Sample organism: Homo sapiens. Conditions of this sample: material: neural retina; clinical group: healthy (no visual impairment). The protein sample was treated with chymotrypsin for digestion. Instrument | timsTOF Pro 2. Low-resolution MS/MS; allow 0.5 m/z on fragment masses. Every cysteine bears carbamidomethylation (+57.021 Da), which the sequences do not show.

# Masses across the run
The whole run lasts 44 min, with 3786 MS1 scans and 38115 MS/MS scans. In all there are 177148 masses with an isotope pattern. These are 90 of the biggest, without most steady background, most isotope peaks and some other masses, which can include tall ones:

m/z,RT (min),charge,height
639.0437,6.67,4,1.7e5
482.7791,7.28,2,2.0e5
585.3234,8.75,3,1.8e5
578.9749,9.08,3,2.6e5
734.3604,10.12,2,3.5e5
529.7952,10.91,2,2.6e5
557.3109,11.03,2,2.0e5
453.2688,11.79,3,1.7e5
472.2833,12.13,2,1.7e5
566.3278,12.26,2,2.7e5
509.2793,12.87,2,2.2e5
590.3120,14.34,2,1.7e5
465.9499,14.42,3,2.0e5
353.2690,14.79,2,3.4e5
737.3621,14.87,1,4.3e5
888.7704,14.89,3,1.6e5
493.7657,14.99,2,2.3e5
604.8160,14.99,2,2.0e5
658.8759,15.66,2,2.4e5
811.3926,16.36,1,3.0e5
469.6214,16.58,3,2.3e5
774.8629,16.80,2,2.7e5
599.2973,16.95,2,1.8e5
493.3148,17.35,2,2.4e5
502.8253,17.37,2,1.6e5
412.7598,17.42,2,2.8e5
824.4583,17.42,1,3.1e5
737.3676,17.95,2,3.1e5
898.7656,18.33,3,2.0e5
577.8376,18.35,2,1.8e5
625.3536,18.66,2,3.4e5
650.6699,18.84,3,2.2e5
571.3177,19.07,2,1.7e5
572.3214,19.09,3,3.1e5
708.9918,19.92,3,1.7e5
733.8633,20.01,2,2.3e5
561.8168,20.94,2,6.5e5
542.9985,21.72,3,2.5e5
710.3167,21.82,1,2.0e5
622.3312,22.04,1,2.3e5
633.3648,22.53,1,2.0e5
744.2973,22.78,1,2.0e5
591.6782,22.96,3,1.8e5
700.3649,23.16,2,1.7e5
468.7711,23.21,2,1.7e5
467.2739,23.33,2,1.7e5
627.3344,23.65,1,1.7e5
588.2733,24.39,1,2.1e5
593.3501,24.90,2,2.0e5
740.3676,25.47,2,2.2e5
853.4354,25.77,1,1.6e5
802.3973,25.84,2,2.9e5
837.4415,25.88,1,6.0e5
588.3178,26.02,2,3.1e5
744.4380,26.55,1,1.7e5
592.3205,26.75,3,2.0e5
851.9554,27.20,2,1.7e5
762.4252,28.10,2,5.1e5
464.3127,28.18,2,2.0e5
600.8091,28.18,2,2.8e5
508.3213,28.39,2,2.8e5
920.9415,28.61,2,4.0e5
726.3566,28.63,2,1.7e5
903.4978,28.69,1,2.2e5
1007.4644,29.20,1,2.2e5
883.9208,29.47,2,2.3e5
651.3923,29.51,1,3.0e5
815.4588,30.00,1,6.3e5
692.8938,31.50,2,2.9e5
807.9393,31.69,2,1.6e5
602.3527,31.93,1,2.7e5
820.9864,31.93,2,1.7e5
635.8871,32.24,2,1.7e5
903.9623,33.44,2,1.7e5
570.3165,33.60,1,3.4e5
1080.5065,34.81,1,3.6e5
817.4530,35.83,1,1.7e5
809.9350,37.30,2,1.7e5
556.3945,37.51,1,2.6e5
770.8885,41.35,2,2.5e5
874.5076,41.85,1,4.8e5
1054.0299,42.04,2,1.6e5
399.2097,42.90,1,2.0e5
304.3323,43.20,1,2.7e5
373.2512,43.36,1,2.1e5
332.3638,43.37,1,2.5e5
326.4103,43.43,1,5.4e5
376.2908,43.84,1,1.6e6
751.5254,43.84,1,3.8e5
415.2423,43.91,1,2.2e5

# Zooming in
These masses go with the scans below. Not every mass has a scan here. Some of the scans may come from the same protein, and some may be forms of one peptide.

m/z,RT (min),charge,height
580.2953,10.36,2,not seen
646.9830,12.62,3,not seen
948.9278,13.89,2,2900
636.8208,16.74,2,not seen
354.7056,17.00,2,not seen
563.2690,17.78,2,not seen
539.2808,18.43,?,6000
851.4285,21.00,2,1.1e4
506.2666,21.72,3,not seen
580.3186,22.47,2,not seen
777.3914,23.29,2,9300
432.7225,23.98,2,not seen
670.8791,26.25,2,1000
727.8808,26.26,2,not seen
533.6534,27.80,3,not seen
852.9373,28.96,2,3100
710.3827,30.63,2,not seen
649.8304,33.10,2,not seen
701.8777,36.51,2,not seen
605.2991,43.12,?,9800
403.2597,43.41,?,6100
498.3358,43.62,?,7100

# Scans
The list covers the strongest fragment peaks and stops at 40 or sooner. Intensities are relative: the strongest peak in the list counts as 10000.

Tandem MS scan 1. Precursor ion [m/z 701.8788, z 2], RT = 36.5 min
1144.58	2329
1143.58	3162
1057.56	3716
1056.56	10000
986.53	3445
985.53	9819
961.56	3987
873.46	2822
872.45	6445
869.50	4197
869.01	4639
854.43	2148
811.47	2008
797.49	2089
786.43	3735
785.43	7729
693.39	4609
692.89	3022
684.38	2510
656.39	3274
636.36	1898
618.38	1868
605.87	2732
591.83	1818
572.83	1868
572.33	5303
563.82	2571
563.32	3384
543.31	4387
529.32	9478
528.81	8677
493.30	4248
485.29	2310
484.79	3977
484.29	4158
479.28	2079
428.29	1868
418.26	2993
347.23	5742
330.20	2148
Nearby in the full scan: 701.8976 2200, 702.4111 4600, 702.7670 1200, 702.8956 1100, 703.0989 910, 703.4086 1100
Match: RTAVDLESLASQL
Probability: 0.99
Lower-ranked matches: none
Fragment annotation: 347.23 = y3+ +SQL, 418.26 = y4+ +A, 618.38 = y6+ +SL, 428.29 = b4+, 543.31 = b5+ +D, 656.39 = b6+ +L, 785.43 = b7+ +E, 872.45 = b8+ +S, 985.53 = b9+ +L, 493.30 = b9++, 1056.56 = b10+ +A, 1143.58 = b11+ +S, 572.33 = b11++, 636.36 = b12++ +Q, 330.20 = y3-NH3+, 854.43 = b8-H2O+, 692.89 = precursor-H2O++, 786.43 = b7+ isotope, 873.46 = b8+ isotope, 986.53 = b9+ isotope, 1057.56 = b10+ isotope, 1144.58 = b11+ isotope

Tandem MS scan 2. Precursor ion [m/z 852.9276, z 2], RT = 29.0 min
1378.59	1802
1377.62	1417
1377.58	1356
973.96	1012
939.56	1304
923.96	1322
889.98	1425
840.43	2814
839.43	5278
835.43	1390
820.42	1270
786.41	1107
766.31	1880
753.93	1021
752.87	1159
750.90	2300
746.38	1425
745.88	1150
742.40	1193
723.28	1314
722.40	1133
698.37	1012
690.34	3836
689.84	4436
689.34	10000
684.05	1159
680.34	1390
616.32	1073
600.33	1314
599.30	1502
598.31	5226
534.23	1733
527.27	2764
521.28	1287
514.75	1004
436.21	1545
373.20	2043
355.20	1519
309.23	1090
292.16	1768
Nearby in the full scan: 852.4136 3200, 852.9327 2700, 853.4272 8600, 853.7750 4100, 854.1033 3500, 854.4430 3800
Match: LTIPTARSVGASDGSSW
Probability: 0.99
Lower-ranked matches: none
Fragment annotation: 292.16 = y2+ +SW, 436.21 = y4+ +GS, 766.31 = y8+, 1377.62 = y14+, 689.34 = y14++, 745.88 = y15++ +I, 939.56 = b9+, 750.90 = b16++, 680.34 = y14-H2O++, 534.23 = y5-NH3+ or b11++

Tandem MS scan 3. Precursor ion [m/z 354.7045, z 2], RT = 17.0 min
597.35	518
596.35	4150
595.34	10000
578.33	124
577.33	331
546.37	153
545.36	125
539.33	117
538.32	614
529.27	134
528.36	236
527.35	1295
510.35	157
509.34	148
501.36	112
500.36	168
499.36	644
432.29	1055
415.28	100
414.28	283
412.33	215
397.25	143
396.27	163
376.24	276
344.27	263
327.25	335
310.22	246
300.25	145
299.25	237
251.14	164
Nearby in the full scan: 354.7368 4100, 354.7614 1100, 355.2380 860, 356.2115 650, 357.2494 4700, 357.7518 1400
Match: no peptide assigned

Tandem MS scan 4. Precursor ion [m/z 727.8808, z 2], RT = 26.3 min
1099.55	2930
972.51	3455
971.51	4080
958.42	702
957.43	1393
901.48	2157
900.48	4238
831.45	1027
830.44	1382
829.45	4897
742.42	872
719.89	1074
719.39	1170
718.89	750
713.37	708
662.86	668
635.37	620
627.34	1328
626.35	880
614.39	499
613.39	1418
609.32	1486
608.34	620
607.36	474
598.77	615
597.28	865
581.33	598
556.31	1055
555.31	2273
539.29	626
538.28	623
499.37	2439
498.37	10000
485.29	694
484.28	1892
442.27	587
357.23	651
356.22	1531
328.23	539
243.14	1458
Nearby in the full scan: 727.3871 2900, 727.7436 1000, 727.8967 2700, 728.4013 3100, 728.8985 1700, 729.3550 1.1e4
Match: NAGLQAASEDPRLL
Probability: 0.99
Lower-ranked matches: none
Fragment annotation: 498.37 = y4+, 613.39 = y5+ +D, 742.42 = y6+ +E, 829.45 = y7+ +S, 900.48 = y8+ +A, 971.51 = y9+ +A, 1099.55 = y10+ +Q, 635.37 = y12++ +GL, 243.14 = b3+ +NAG, 356.22 = b4+ +L, 484.28 = b5+ +Q, 555.31 = b6+ +A, 626.35 = b7+ +A, 713.37 = b8+ +S, 957.43 = b10+ +ED, 538.28 = b6-NH3+, 608.34 = b7-H2O+, 609.32 = b7-NH3+, 328.23 = a4+, 718.89 = precursor-H2O++, 485.29 = b5+ isotope, 499.37 = y4+ isotope, 556.31 = b6+ isotope, 614.39 = y5+ isotope, 830.44 = y7+ isotope, 901.48 = y8+ isotope, 958.42 = b10+ isotope

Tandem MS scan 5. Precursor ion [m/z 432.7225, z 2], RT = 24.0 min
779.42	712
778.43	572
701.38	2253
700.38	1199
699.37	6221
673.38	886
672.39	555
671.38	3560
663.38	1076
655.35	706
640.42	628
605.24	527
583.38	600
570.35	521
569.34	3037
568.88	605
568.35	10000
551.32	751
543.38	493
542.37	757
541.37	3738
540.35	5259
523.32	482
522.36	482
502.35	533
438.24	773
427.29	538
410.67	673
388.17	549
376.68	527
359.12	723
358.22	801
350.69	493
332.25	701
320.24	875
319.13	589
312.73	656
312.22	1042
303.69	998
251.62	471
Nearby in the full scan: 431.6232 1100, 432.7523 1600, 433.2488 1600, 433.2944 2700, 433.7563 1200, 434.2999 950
Match: SNRPIMF
Probability: 0.99
Lower-ranked matches: none
Fragment annotation: 663.38 = y5+, 332.25 = y5++, 358.22 = b3+ +SNR, 568.35 = b5+ +PI, 699.37 = b6+ +M, 438.24 = b4-NH3+, 551.32 = b5-NH3+, 427.29 = a4+, 700.38 = b6+ isotope

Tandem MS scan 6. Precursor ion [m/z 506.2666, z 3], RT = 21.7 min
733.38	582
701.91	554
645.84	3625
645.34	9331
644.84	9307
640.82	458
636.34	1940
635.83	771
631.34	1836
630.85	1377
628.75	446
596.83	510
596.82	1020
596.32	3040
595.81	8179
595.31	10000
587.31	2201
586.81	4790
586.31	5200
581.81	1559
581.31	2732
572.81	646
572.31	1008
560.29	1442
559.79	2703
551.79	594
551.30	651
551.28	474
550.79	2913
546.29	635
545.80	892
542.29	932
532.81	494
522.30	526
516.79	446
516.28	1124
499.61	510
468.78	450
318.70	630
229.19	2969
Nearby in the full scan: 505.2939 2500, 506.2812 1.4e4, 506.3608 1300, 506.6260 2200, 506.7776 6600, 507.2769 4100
Match: DLRHNPGGPSSAVPL
Probability: 0.99
Lower-ranked matches: none
Fragment annotation: 522.30 = b4+, 636.34 = b5+ +N, 318.70 = b5++, 733.38 = b6+ +P, 516.28 = b10++, 559.79 = b11++ +S, 595.31 = b12++ +A, 550.79 = b11-H2O++, 586.31 = b12-H2O++, 229.19 = y2+ or b2+, 644.84 = y13++ or b13++

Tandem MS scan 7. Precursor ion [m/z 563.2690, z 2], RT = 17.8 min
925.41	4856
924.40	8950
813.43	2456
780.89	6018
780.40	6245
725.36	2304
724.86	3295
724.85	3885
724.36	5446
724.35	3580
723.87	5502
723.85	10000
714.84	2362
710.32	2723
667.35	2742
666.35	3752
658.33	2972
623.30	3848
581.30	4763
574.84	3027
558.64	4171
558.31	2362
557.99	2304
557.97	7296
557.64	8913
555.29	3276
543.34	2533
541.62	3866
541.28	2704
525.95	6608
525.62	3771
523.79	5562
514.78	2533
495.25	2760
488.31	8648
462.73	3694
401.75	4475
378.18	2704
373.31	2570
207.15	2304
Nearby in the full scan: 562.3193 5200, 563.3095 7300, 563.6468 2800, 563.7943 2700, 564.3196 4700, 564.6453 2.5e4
Match: no confident match

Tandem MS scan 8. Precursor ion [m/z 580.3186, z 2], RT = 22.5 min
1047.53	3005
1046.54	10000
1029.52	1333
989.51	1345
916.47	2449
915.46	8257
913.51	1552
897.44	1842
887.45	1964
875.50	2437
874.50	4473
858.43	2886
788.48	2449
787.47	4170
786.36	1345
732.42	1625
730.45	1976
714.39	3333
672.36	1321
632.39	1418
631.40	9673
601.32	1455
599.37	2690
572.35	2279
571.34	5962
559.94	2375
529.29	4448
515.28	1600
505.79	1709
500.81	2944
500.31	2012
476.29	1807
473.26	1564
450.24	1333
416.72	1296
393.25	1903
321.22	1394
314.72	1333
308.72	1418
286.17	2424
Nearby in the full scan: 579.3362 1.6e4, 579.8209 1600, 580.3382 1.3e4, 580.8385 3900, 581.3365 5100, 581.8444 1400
Match: IGDSGVGKSNLL
Probability: 0.99
Lower-ranked matches: none
Fragment annotation: 631.40 = y6+, 730.45 = y7+ +V, 787.47 = y8+ +G, 874.50 = y9+ +S, 989.51 = y10+ +D, 1046.54 = y11+ +G, 286.17 = b3+ +IGD, 529.29 = b6+ +SGV, 714.39 = b8+ +GK, 915.46 = b10+ +SN, 1029.52 = y11-NH3+, 897.44 = b10-H2O+, 887.45 = a10+, 571.34 = precursor-H2O++, 632.39 = y6+ isotope, 788.48 = y8+ isotope, 875.50 = y9+ isotope, 916.47 = b10+ isotope, 1047.53 = y11+ isotope

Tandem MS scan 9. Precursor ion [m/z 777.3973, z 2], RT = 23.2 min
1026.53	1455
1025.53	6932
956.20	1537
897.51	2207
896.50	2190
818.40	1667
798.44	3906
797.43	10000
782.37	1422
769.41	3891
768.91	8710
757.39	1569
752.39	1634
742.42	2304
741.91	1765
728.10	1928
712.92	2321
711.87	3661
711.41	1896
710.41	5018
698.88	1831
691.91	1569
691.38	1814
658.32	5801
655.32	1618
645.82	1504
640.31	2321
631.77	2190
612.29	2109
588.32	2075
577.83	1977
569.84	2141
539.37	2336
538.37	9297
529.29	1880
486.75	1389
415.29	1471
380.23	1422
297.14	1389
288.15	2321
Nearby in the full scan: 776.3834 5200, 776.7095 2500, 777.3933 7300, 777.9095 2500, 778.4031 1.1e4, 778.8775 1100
Match: TADLQEVSGDHRLL
Probability: 0.99
Lower-ranked matches: none
Fragment annotation: 538.37 = y4+, 710.41 = y6+ +GD, 797.43 = y7+ +S, 896.50 = y8+ +V, 1025.53 = y9+ +E, 691.38 = y12++ +DLQ, 288.15 = b3+ +TAD, 529.29 = b5+ +LQ, 658.32 = b6+ +E, 757.39 = b7+ +V, 655.32 = b12++, 711.87 = b13++ +L, 640.31 = b6-H2O+, 539.37 = y4+ isotope, 711.41 = y6+ isotope, 798.44 = y7+ isotope, 1026.53 = y9+ isotope

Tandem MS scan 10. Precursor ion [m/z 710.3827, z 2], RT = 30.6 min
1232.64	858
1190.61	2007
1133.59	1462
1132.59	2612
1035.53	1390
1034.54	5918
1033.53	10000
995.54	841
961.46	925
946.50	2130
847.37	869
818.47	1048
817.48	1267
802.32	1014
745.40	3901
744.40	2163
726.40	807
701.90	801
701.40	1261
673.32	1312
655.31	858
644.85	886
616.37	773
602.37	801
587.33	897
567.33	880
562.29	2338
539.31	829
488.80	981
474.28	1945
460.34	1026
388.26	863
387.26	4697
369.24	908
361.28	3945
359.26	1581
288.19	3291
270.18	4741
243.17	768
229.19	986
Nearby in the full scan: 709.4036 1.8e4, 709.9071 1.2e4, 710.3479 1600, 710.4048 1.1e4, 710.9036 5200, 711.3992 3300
Match: STVVSEEDLVTKL
Probability: 0.99
Lower-ranked matches: none
Fragment annotation: 361.28 = y3+ +TKL, 460.34 = y4+ +V, 817.48 = y7+ +EDL, 946.50 = y8+ +E, 1033.53 = y9+ +S, 1132.59 = y10+ +V, 616.37 = y11++ +V, 288.19 = b3+ +STV, 387.26 = b4+ +V, 474.28 = b5+ +S, 847.37 = b8+ +EED, 644.85 = b12++, 243.17 = y2-NH3+, 270.18 = b3-H2O+, 369.24 = b4-H2O+, 359.26 = a4+, 701.40 = precursor-H2O++, 388.26 = b4+ isotope, 1034.54 = y9+ isotope, 1133.59 = y10+ isotope

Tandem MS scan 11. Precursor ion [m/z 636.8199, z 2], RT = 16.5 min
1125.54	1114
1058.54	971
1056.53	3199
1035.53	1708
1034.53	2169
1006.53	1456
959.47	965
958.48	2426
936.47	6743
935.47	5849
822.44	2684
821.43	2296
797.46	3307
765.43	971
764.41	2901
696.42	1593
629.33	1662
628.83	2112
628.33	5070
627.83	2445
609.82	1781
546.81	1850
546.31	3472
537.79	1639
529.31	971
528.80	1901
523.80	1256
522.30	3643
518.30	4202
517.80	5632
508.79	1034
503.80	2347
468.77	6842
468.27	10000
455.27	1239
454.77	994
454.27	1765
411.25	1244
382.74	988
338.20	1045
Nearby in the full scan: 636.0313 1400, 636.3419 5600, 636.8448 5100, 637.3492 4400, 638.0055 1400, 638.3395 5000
Match: RHEVLEGNVGY
Probability: 0.99
Lower-ranked matches: none
Fragment annotation: 338.20 = y3+ +VGY, 522.30 = b4+, 764.41 = b6+ +LE, 382.74 = b6++, 821.43 = b7+ +G, 411.25 = b7++, 935.47 = b8+ +N, 468.27 = b8++, 1034.53 = b9+ +V, 517.80 = b9++, 546.31 = b10++ +G, 1006.53 = a9+, 627.83 = precursor-H2O++, 765.43 = b6+ isotope, 1035.53 = b9+ isotope

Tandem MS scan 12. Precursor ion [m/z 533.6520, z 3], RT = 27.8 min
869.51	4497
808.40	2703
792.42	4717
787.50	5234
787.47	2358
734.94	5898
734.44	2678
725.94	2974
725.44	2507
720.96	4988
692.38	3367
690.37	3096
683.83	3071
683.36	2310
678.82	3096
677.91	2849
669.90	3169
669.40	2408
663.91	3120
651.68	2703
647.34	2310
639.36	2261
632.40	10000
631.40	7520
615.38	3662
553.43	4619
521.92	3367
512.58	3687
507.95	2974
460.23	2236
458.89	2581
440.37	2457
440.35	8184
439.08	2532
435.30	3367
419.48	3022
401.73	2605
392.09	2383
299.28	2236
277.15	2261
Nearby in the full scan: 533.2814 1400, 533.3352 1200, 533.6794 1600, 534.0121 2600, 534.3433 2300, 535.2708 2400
Against scan 8, this peptide measures about 439.31 Da heavier. Recurring here: that scan's y6+ and y8+. Moved by the same mass: that scan's b3+ to 725.44 (b7+ here).
Match: KVVLIGDSGVGKSNLL
Probability: 0.99
Lower-ranked matches: none
Fragment annotation: 631.40 = y6+, 787.50 = y8+ +GV, 440.35 = b4+, 553.43 = b5+ +I, 277.15 = b5++, 725.44 = b7+ +GD, 869.51 = b9+ +SG, 435.30 = b9++, 734.44 = b15++, 299.28 = a3+

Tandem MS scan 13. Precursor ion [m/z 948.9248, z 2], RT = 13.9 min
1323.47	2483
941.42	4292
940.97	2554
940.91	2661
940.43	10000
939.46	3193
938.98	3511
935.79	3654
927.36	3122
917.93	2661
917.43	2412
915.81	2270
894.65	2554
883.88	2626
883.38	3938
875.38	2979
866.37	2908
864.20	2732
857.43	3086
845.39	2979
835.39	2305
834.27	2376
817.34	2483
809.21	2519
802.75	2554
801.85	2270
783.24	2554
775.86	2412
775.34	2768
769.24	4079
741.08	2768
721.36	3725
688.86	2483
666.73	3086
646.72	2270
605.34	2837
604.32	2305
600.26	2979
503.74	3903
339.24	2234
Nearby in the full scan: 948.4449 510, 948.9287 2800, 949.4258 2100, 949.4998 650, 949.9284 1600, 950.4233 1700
Match: no peptide assigned

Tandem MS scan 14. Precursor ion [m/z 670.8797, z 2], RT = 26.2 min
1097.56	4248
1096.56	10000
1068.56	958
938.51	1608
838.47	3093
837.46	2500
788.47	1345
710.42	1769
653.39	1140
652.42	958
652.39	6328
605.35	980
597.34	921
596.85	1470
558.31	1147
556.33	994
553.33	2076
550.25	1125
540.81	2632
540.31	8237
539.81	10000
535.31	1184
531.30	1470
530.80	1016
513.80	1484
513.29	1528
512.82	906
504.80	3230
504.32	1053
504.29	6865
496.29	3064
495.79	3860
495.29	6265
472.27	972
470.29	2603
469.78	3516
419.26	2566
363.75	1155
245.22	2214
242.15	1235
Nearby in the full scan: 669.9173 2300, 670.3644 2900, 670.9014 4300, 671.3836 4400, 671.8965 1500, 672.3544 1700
Match: ARPEVVGQTSALL
Probability: 0.99
Lower-ranked matches: none
Fragment annotation: 245.22 = y2+ +LL, 504.29 = y5+ +TSA, 788.47 = y8+ +VGQ, 553.33 = b5+, 652.39 = b6+ +V, 837.46 = b8+ +GQ, 419.26 = b8++, 938.51 = b9+ +T, 469.78 = b9++, 513.29 = b10++ +S, 1096.56 = b11+ +A, 605.35 = b12++ +L, 535.31 = b5-H2O+, 1068.56 = a11+, 1097.56 = b11+ isotope

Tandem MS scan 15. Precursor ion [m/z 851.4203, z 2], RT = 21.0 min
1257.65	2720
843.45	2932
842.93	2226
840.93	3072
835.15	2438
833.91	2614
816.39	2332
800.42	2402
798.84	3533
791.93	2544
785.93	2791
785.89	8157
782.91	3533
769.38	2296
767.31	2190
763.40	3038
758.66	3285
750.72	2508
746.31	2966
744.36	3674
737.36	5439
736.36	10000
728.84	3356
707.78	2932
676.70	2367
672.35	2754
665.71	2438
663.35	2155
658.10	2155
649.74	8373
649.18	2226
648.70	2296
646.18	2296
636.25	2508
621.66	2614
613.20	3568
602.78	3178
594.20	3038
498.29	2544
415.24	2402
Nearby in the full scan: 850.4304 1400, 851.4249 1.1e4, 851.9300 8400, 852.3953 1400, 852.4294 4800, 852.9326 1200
Match: unknown

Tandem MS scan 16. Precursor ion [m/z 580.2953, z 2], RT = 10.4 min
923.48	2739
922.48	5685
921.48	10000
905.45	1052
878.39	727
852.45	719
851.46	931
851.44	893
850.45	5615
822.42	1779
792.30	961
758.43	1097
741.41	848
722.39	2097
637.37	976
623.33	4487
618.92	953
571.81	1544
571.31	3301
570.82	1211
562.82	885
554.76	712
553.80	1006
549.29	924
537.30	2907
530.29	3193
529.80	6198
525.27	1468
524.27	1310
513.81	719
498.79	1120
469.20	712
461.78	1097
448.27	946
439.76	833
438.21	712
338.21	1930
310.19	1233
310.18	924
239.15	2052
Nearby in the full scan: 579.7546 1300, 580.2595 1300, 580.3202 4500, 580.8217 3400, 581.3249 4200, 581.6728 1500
Match: THAQVVGERY
Probability: 0.99
Lower-ranked matches: none
Fragment annotation: 338.21 = y2+ +RY, 524.27 = y4+ +GE, 623.33 = y5+ +V, 722.39 = y6+ +V, 850.45 = y7+ +Q, 921.48 = y8+ +A, 529.80 = y9++ +H, 239.15 = b2+ +TH, 310.19 = b3+ +A, 438.21 = b4+ +Q, 537.30 = b5+ +V, 822.42 = b8+ +VGE, 571.31 = precursor-H2O++, 851.44 = y7+ isotope, 922.48 = y8+ isotope

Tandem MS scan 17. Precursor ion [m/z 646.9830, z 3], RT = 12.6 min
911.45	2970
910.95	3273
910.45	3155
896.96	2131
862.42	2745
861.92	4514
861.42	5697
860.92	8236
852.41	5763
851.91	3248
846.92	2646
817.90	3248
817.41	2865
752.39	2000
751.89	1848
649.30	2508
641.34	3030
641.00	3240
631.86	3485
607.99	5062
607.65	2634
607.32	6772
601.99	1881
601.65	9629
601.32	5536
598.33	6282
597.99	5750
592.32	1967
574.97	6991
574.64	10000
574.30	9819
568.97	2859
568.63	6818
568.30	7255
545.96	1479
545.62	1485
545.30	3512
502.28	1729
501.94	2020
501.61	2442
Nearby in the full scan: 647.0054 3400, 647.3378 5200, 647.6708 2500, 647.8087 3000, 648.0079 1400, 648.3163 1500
Match: no confident match

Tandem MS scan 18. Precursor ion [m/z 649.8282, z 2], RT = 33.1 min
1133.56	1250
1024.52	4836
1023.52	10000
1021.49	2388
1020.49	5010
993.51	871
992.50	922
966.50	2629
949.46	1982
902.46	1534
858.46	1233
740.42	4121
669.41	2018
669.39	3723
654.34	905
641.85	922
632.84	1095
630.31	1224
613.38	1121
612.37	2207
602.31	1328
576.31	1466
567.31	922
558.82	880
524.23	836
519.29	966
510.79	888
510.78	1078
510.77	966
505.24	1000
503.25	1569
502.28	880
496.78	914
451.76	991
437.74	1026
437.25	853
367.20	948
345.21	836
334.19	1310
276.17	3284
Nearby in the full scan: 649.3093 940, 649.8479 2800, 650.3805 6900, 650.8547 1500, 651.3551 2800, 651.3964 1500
Match: FQGPEAGPVHLF
Probability: 0.99
Lower-ranked matches: none
Fragment annotation: 612.37 = y5+, 669.39 = y6+ +G, 740.42 = y7+ +A, 966.50 = y9+ +PE, 1023.52 = y10+ +G, 576.31 = y11++ +Q, 276.17 = b2+ +FQ, 630.31 = b6+, 1020.49 = b10+, 510.78 = b10++, 1133.56 = b11+ +L, 602.31 = a6+, 992.50 = a10+, 567.31 = b11++ or y11-H2O++, 613.38 = y5+ isotope, 1021.49 = b10+ isotope, 1024.52 = y10+ isotope

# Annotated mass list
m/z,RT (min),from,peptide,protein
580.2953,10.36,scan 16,THAQVVGERY,RBP3
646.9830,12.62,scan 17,unknown,-
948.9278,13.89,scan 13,unknown,-
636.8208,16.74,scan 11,RHEVLEGNVGY,RBP3
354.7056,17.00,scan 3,unknown,-
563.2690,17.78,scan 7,unknown,-
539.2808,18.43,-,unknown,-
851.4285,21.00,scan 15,unknown,-
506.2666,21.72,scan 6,DLRHNPGGPSSAVPL,RBP3
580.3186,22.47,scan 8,IGDSGVGKSNLL,RAB11B (or a close relative)
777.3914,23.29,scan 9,TADLQEVSGDHRLL,RBP3
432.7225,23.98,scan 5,SNRPIMF,G3BP1
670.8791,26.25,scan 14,ARPEVVGQTSALL,RBP3
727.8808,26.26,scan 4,NAGLQAASEDPRLL,RBP3
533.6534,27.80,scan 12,KVVLIGDSGVGKSNLL,RAB11B (or a close relative)
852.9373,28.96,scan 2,LTIPTARSVGASDGSSW,RBP3
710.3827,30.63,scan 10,STVVSEEDLVTKL,RBP3
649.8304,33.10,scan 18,FQGPEAGPVHLF,RBP3
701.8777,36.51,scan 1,RTAVDLESLASQL,RBP3
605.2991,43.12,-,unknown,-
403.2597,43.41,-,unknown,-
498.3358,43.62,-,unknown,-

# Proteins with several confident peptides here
- Scans 1, 2, 4, 6, 9, 10, 11, 14, 16 and 18: 10 peptides of Retinol-binding protein 3 (RBP3, P10745). These scans cover residues 122-132, 360-386, 477-491, 496-507, 652-664, 674-700, 1124-1133 and 1190-1206 of its 1247 residues.
- Scans 8 and 12: 2 peptides of Ras-related protein Rab-11B (RAB11B, Q15907). These scans cover residues 13-28 of its 218 residues. Each could also come from a close relative.